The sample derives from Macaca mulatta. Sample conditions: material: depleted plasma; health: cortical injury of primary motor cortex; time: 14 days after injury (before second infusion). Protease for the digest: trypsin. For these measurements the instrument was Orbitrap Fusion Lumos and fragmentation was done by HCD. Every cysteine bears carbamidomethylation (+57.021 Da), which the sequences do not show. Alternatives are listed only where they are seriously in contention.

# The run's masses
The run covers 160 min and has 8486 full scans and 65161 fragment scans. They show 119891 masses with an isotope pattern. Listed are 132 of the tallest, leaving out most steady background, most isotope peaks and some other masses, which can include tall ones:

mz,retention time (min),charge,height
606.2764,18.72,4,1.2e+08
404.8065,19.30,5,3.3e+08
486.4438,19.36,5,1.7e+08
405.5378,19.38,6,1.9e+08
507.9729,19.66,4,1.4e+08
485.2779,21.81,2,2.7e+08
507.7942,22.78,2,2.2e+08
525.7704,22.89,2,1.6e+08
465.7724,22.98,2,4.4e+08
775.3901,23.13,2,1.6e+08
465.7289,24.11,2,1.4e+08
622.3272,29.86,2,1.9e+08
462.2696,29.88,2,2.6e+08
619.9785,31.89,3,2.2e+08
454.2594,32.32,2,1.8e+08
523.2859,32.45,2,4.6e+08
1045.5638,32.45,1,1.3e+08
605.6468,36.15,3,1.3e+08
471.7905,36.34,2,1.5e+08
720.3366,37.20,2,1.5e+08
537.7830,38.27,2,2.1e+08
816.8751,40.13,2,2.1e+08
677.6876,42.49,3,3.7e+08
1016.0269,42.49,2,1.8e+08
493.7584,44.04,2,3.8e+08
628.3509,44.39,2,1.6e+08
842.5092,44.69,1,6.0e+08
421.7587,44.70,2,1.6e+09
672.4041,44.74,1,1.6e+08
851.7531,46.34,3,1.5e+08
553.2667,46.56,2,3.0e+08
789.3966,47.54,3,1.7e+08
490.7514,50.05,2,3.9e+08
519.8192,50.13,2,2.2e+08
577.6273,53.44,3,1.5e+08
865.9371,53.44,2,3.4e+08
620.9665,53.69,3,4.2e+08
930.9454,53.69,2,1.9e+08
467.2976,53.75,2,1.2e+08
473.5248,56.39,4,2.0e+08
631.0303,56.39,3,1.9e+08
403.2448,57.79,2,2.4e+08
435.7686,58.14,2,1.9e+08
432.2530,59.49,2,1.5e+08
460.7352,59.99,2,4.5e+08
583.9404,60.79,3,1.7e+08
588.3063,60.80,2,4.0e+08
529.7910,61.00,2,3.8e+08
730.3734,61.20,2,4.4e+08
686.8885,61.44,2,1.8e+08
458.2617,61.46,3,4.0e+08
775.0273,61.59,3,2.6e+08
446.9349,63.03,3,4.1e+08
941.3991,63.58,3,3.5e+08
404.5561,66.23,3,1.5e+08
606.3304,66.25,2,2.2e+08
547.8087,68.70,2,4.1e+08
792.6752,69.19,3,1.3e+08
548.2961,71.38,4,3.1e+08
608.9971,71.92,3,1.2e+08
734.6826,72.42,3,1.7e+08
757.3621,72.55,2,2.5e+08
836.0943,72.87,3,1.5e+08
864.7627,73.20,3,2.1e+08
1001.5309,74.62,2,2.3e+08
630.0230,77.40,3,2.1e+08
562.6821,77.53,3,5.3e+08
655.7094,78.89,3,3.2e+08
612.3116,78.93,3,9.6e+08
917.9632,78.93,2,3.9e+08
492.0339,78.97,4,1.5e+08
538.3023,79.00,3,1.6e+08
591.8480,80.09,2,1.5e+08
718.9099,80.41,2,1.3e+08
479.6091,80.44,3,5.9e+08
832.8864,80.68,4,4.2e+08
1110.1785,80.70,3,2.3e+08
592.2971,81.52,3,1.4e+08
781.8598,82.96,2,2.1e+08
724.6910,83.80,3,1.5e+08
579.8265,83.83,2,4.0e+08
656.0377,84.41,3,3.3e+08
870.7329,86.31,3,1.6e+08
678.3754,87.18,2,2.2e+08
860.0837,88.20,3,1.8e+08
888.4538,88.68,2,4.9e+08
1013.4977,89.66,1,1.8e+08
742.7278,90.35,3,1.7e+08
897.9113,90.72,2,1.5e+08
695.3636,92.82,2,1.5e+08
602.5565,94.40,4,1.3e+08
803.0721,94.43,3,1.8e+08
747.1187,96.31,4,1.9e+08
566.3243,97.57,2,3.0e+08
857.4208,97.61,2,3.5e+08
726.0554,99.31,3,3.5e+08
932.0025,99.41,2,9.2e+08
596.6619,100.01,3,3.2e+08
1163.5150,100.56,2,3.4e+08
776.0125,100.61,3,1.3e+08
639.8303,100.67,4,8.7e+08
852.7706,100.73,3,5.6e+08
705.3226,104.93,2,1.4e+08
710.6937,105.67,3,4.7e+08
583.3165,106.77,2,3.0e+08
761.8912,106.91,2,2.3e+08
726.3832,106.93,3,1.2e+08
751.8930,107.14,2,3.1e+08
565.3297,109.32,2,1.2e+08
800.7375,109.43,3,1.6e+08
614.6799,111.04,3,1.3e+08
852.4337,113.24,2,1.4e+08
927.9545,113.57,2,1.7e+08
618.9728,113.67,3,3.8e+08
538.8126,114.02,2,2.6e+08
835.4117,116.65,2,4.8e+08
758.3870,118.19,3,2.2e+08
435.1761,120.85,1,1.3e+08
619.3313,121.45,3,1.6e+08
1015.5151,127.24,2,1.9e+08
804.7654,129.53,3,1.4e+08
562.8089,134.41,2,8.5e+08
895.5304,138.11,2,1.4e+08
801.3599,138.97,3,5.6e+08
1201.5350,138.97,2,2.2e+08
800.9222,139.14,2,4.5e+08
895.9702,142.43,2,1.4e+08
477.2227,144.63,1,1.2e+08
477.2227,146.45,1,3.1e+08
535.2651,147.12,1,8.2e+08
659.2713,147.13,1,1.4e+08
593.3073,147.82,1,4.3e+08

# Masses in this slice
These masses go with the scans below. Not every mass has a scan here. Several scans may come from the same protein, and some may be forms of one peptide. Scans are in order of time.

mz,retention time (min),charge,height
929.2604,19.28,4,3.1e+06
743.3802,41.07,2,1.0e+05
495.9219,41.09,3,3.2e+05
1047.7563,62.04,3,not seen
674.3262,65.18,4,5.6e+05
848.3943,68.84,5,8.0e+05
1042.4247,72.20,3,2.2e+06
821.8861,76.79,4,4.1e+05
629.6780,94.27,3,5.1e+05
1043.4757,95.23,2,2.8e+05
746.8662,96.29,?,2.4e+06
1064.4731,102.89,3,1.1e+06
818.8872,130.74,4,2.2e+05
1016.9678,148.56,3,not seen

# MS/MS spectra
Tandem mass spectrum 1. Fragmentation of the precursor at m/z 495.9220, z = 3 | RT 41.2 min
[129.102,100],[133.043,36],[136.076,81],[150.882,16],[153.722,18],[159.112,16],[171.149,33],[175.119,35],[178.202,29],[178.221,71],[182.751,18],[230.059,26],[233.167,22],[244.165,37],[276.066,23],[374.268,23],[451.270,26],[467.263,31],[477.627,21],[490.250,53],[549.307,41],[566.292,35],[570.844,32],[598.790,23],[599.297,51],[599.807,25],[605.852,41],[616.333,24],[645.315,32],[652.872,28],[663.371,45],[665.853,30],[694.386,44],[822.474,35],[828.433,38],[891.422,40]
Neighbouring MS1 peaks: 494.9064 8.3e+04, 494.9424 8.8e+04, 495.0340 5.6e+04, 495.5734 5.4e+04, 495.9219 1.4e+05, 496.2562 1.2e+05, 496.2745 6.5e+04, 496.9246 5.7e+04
Top candidate: CDLFQKKDYIR - 99%
Source protein: Hepatocyte growth factor-like protein (MST1, A0A5F7ZVA6)
Ions assigned:
[129.102,100] n/a,[133.043,36] a1,[136.076,81] Imm-Y,[150.882,16] n/a,[153.722,18] n/a,[159.112,16] n/a,[171.149,33] n/a,[175.119,35] y1,[178.202,29] n/a,[178.221,71] n/a,[182.751,18] n/a,[230.059,26] n/a,[233.167,22] n/a,[244.165,37] n/a,[276.066,23] b2,[374.268,23] n/a,[451.270,26] y3,[467.263,31] y7-NH3(2+),[477.627,21] n/a,[490.250,53] p-NH3(3+),[549.307,41] y8(2+),[566.292,35] y4,[570.844,32] n/a,[598.790,23] n/a,[599.297,51] n/a,[599.807,25] n/a,[605.852,41] y9(2+),[616.333,24] n/a,[645.315,32] n/a,[652.872,28] n/a,[663.371,45] y10(2+),[665.853,30] n/a,[694.386,44] y5,[822.474,35] y6,[828.433,38] n/a,[891.422,40] n/a

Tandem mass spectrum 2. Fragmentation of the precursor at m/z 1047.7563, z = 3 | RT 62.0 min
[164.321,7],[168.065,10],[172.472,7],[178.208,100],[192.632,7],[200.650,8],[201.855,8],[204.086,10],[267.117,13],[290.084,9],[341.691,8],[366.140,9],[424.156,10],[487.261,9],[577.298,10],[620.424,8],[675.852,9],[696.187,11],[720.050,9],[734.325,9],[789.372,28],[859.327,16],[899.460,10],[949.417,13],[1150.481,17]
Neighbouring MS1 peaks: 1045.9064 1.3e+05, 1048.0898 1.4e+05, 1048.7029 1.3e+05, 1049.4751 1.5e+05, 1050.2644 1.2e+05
Top candidate: MYELSNVQEDSQPM(ox)CYSNCPDGQSSAK - 60%
Source protein: Intercellular adhesion molecule 1 (ICAM1, Q5NKV6), if the peptide is right
Ions assigned:
[164.321,7] n/a,[168.065,10] n/a,[172.472,7] n/a,[178.208,100] n/a,[192.632,7] n/a,[200.650,8] n/a,[201.855,8] n/a,[204.086,10] n/a,[267.117,13] a2,[290.084,9] n/a,[341.691,8] n/a,[366.140,9] n/a,[424.156,10] b3,[487.261,9] n/a,[577.298,10] y6,[620.424,8] n/a,[675.852,9] n/a,[696.187,11] n/a,[720.050,9] n/a,[734.325,9] n/a,[789.372,28] y8,[859.327,16] y15(2+),[899.460,10] n/a,[949.417,13] y9,[1150.481,17] y11

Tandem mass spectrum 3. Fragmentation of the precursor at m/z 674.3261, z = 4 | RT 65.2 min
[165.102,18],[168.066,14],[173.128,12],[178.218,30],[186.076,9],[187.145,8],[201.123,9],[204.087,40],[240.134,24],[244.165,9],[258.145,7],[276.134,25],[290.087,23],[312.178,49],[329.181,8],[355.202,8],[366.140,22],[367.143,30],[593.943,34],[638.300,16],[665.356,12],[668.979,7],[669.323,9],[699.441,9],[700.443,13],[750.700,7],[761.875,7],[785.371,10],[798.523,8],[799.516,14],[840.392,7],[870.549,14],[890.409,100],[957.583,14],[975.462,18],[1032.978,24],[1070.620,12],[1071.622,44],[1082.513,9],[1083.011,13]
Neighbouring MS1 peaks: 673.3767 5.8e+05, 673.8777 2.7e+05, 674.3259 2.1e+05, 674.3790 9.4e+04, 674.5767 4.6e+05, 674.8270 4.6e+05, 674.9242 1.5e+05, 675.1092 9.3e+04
Top candidate: GTVATTVDGLPCQAWSHKFPNDHR - 90%
Source protein: Hepatocyte growth factor-like protein (MST1, A0A5F7ZVA6)
Ions assigned:
[165.102,18] n/a,[168.066,14] n/a,[173.128,12] int. TV-CO,[178.218,30] n/a,[186.076,9] n/a,[187.145,8] n/a,[201.123,9] int. TV,[204.087,40] n/a,[240.134,24] b3-H2O,[244.165,9] n/a,[258.145,7] b3,[276.134,25] n/a,[290.087,23] n/a,[312.178,49] y2,[329.181,8] b4,[355.202,8] n/a,[366.140,22] n/a,[367.143,30] n/a,[593.943,34] y14(3+),[638.300,16] y5,[665.356,12] n/a,[668.979,7] n/a,[669.323,9] n/a,[699.441,9] n/a,[700.443,13] n/a,[750.700,7] n/a,[761.875,7] y12(2+),[785.371,10] y6,[798.523,8] n/a,[799.516,14] n/a,[840.392,7] n/a,[870.549,14] n/a,[890.409,100] y14(2+),[957.583,14] n/a,[975.462,18] y16(2+),[1032.978,24] y17(2+),[1070.620,12] n/a,[1071.622,44] n/a,[1082.513,9] y18(2+),[1083.011,13] y18(2+)+i

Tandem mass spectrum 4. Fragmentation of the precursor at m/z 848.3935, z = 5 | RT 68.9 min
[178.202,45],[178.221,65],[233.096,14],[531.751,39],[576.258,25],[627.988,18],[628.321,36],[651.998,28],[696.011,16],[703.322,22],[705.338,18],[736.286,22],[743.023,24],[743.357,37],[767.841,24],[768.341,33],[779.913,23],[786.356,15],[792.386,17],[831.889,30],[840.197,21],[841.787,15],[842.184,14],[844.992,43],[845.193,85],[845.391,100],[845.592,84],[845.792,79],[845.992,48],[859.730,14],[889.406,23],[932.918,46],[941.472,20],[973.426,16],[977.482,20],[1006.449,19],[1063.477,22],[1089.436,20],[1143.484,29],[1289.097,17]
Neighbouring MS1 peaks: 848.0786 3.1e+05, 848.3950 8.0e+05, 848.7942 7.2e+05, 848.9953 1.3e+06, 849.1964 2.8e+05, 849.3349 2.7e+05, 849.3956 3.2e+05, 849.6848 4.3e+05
Top candidate: YRYAYLLRPSQFHGEACNFSDKEVEDCVTNRPCR - 40%
Ions assigned:
[178.202,45] n/a,[178.221,65] n/a,[233.096,14] n/a,[531.751,39] y8(2+),[576.258,25] n/a,[627.988,18] b15(3+),[628.321,36] b15(3+)+i,[651.998,28] n/a,[696.011,16] n/a,[703.322,22] y11(2+),[705.338,18] n/a,[736.286,22] n/a,[743.023,24] b18(3+),[743.357,37] b18(3+)+i,[767.841,24] y12(2+),[768.341,33] y12(2+)+i,[779.913,23] b12(2+),[786.356,15] n/a,[792.386,17] n/a,[831.889,30] y13(2+),[840.197,21] n/a,[841.787,15] n/a,[842.184,14] n/a,[844.992,43] p-NH3(5+),[845.193,85] p-NH3(5+)+i,[845.391,100] p-NH3(5+)+2i,[845.592,84] p-NH3(5+)+3i,[845.792,79] n/a,[845.992,48] n/a,[859.730,14] n/a,[889.406,23] y14(2+),[932.918,46] y15(2+),[941.472,20] b15(2+),[973.426,16] n/a,[977.482,20] n/a,[1006.449,19] y16(2+),[1063.477,22] y17(2+),[1089.436,20] n/a,[1143.484,29] y18(2+),[1289.097,17] n/a

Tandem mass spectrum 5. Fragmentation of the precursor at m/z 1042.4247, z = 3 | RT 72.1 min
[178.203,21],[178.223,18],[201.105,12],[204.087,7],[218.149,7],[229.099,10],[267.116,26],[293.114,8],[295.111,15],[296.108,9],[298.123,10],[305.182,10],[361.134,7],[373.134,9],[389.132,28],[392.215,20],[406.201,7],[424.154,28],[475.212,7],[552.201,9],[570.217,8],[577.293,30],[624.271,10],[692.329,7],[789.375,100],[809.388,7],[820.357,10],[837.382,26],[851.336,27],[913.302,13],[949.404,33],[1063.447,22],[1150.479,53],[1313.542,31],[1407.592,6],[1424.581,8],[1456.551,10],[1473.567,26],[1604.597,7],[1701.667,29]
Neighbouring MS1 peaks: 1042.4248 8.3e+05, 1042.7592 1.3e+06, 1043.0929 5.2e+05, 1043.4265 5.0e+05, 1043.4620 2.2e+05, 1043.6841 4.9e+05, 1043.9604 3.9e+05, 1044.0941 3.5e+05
Top candidate: MYELSNVQEDSQPMCYSNCPDGQSSAK - 99%
Source protein: Intercellular adhesion molecule 1 (ICAM1, Q5NKV6)
Ions assigned:
[178.203,21] n/a,[178.223,18] n/a,[201.105,12] int. PM-CO,[204.087,7] n/a,[218.149,7] y2,[229.099,10] int. PM,[267.116,26] a2,[293.114,8] int. YE,[295.111,15] b2,[296.108,9] n/a,[298.123,10] n/a,[305.182,10] y3,[361.134,7] n/a,[373.134,9] int. QED,[389.132,28] int. PMC,[392.215,20] y4,[406.201,7] n/a,[424.154,28] b3,[475.212,7] y9(2+),[552.201,9] n/a,[570.217,8] n/a,[577.293,30] y6,[624.271,10] b5,[692.329,7] y7,[789.375,100] y8,[809.388,7] a7,[820.357,10] b7-NH3,[837.382,26] b7,[851.336,27] y15(2+),[913.302,13] n/a,[949.404,33] y9,[1063.447,22] y10,[1150.479,53] y11,[1313.542,31] y12,[1407.592,6] n/a,[1424.581,8] n/a,[1456.551,10] y13-NH3,[1473.567,26] y13,[1604.597,7] y14,[1701.667,29] y15

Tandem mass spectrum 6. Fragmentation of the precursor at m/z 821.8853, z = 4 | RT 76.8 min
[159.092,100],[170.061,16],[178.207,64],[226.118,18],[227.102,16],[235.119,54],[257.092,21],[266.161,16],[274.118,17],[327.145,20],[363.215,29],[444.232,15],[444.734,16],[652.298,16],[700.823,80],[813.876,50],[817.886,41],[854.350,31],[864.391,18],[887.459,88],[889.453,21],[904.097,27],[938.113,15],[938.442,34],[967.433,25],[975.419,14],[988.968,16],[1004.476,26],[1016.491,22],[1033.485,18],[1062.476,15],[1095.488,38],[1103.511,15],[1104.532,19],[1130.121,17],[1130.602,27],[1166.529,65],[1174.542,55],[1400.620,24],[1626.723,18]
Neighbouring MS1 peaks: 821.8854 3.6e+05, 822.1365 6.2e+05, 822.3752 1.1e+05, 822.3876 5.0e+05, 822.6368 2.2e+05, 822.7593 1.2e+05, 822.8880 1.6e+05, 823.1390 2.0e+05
Top candidate: WSAETPHKPQFTFTPEPHAQLEENFCR - 90%
Source protein: Hepatocyte growth factor-like protein (MST1, A0A5F7ZVA6)
Ions assigned:
[159.092,100] Imm-W,[170.061,16] n/a,[178.207,64] n/a,[226.118,18] int. PQ,[227.102,16] int. PE,[235.119,54] int. PH,[257.092,21] n/a,[266.161,16] int. HK,[274.118,17] b2,[327.145,20] b3-H2O,[363.215,29] int. PHK,[444.232,15] n/a,[444.734,16] n/a,[652.298,16] y10(2+),[700.823,80] y11(2+),[813.876,50] y13(2+),[817.886,41] n/a,[854.350,31] y6,[864.391,18] y14(2+),[887.459,88] n/a,[889.453,21] n/a,[904.097,27] y22(3+),[938.113,15] n/a,[938.442,34] n/a,[967.433,25] y7,[975.419,14] n/a,[988.968,16] n/a,[1004.476,26] y25(3+),[1016.491,22] b9-H2O,[1033.485,18] y26(3+),[1062.476,15] n/a,[1095.488,38] y8,[1103.511,15] n/a,[1104.532,19] n/a,[1130.121,17] n/a,[1130.602,27] n/a,[1166.529,65] y9,[1174.542,55] y19(2+),[1400.620,24] y11,[1626.723,18] y13

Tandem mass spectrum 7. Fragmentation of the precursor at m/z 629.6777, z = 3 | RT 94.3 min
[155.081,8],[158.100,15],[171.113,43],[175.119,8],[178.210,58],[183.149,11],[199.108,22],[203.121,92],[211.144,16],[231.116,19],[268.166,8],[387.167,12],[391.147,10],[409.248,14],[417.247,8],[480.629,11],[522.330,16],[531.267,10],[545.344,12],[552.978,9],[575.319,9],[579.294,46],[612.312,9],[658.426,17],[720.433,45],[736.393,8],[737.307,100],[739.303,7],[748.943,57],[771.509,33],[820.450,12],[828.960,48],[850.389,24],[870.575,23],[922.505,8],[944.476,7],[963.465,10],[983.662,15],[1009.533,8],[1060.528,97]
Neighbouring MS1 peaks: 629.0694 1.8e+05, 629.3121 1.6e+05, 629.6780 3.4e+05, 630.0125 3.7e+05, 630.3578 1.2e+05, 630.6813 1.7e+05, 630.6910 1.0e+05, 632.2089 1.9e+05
Top candidate: MVCGPSGSQLVLLKLER - 99%
Source protein: Hepatocyte growth factor-like protein (MST1, A0A5F7ZVA6)
Ions assigned:
[155.081,8] int. GP,[158.100,15] n/a,[171.113,43] n/a,[175.119,8] y1,[178.210,58] n/a,[183.149,11] n/a,[199.108,22] n/a,[203.121,92] a2,[211.144,16] n/a,[231.116,19] b2,[268.166,8] n/a,[387.167,12] n/a,[391.147,10] b3,[409.248,14] n/a,[417.247,8] y3,[480.629,11] n/a,[522.330,16] n/a,[531.267,10] n/a,[545.344,12] y4,[552.978,9] y15(3+),[575.319,9] n/a,[579.294,46] n/a,[612.312,9] n/a,[658.426,17] y5,[720.433,45] y13(2+),[736.393,8] n/a,[737.307,100] n/a,[739.303,7] n/a,[748.943,57] y14(2+),[771.509,33] y6,[820.450,12] y15-NH3(2+),[828.960,48] y15(2+),[850.389,24] n/a,[870.575,23] y7,[922.505,8] n/a,[944.476,7] n/a,[963.465,10] n/a,[983.662,15] y8,[1009.533,8] n/a,[1060.528,97] n/a

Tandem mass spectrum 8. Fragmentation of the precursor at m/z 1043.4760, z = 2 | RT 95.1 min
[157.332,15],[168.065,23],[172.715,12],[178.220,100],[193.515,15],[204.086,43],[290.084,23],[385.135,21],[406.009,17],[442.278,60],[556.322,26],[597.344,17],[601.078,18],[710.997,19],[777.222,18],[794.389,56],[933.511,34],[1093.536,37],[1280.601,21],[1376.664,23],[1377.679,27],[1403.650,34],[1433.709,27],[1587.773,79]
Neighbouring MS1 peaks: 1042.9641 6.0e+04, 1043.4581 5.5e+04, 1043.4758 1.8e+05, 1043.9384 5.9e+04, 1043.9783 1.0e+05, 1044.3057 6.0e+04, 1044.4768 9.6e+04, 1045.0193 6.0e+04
Top candidate: NPDGDPGGPWCYTINPAVR - 90%
Source protein: Hepatocyte growth factor-like protein (MST1, A0A5F7ZVA6)
Ions assigned:
[157.332,15] n/a,[168.065,23] n/a,[172.715,12] n/a,[178.220,100] n/a,[193.515,15] n/a,[204.086,43] n/a,[290.084,23] n/a,[385.135,21] int. PDGD,[406.009,17] n/a,[442.278,60] y4,[556.322,26] y5,[597.344,17] n/a,[601.078,18] n/a,[710.997,19] n/a,[777.222,18] n/a,[794.389,56] y14(2+),[933.511,34] y8,[1093.536,37] y9,[1280.601,21] n/a,[1376.664,23] y11,[1377.679,27] y11+i,[1403.650,34] n/a,[1433.709,27] y12,[1587.773,79] y14

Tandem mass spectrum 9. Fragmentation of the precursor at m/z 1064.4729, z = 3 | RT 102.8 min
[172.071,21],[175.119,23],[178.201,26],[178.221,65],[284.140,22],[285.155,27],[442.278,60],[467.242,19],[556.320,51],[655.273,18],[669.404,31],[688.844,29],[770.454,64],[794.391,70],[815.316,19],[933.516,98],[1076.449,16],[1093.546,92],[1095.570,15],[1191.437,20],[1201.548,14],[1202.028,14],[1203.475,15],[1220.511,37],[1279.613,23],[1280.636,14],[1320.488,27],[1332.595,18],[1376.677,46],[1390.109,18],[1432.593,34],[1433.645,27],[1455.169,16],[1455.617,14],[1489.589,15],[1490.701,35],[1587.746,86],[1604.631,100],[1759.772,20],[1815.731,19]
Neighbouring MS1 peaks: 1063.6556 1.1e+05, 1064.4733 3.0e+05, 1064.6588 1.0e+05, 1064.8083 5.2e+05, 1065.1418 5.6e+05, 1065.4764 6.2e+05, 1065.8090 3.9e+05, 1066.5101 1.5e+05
Compared with scan 8, this peptide measures about 1105.46 Da heavier. Recurring here: scan 8's y4, y5, y8, y9, y11 and y14(2+).
Top candidate: NGLEDNFCRNPDGDPGGPWCYTINPAVR - 99%
Source protein: Hepatocyte growth factor-like protein (MST1, A0A5F7ZVA6)
Ions assigned:
[172.071,21] b2,[175.119,23] y1,[178.201,26] n/a,[178.221,65] n/a,[284.140,22] int. PW,[285.155,27] b3,[442.278,60] y4,[467.242,19] n/a,[556.320,51] y5,[655.273,18] n/a,[669.404,31] y6,[688.844,29] y11(2+),[770.454,64] y7,[794.391,70] y14(2+),[815.316,19] n/a,[933.516,98] y8,[1076.449,16] n/a,[1093.546,92] y9,[1095.570,15] n/a,[1191.437,20] n/a,[1201.548,14] y21(2+),[1202.028,14] n/a,[1203.475,15] b10-NH3,[1220.511,37] b10,[1279.613,23] y10,[1280.636,14] n/a,[1320.488,27] n/a,[1332.595,18] n/a,[1376.677,46] y11,[1390.109,18] n/a,[1432.593,34] b12,[1433.645,27] n/a,[1455.169,16] n/a,[1455.617,14] n/a,[1489.589,15] n/a,[1490.701,35] n/a,[1587.746,86] n/a,[1604.631,100] b14,[1759.772,20] n/a,[1815.731,19] b17

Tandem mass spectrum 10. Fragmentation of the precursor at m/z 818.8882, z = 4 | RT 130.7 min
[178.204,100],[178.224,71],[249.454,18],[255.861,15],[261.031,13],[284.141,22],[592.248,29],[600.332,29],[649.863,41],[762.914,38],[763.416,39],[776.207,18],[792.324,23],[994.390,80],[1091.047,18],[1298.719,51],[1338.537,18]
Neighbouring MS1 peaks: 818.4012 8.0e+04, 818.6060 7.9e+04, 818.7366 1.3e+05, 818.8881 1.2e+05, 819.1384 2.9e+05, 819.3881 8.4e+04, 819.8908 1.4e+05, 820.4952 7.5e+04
Top candidate: GTELQHLLHAVVPEPWQEDVSDAEECAGR - 60%
Source protein: Hepatocyte growth factor-like protein (MST1, A0A5F7ZVA6), if the peptide is right
Ions assigned:
[178.204,100] n/a,[178.224,71] n/a,[249.454,18] n/a,[255.861,15] n/a,[261.031,13] n/a,[284.141,22] int. PW,[592.248,29] y5,[600.332,29] b11(2+),[649.863,41] b12(2+),[762.914,38] b14(2+),[763.416,39] b14(2+)+i,[776.207,18] n/a,[792.324,23] y7,[994.390,80] y9,[1091.047,18] n/a,[1298.719,51] b12,[1338.537,18] n/a

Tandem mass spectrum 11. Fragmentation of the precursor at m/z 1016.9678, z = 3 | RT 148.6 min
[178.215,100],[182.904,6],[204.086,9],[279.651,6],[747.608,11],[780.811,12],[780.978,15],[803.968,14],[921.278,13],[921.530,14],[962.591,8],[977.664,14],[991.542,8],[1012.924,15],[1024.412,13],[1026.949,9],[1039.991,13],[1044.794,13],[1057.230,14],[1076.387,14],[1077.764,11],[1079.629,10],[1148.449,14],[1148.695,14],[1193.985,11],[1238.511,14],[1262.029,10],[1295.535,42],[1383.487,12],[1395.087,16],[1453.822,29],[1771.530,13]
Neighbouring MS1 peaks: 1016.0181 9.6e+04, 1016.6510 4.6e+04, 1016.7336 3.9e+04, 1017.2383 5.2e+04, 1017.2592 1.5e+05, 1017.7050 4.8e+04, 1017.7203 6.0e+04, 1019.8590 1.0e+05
Top candidate: not identified

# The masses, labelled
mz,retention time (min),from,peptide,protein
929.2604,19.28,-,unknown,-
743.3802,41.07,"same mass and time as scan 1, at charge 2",CDLFQKKDYIR,MST1
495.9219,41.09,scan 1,CDLFQKKDYIR,MST1
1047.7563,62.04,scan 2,MYELSNVQEDSQPM(ox)CYSNCPDGQSSAK (uncertain),"ICAM1, if the peptide is right"
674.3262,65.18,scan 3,GTVATTVDGLPCQAWSHKFPNDHR,MST1
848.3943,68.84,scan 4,YRYAYLLRPSQFHGEACNFSDKEVEDCVTNRPCR (only a guess),-
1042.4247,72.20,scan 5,MYELSNVQEDSQPMCYSNCPDGQSSAK,ICAM1
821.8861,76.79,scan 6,WSAETPHKPQFTFTPEPHAQLEENFCR,MST1
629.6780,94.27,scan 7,MVCGPSGSQLVLLKLER,MST1
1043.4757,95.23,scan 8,NPDGDPGGPWCYTINPAVR,MST1
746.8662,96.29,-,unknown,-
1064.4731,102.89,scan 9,NGLEDNFCRNPDGDPGGPWCYTINPAVR,MST1
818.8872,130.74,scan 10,GTELQHLLHAVVPEPWQEDVSDAEECAGR (uncertain),"MST1, if the peptide is right"
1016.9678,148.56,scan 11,unknown,-

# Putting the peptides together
- Scans 1, 3, 6, 7, 8 and 9: 6 peptides of Hepatocyte growth factor-like protein (MST1, A0A5F7ZVA6). These scans cover residues 112-122, 134-157, 164-191, 408-434 and 574-590 of its 725 residues. Scan 10 may belong here too.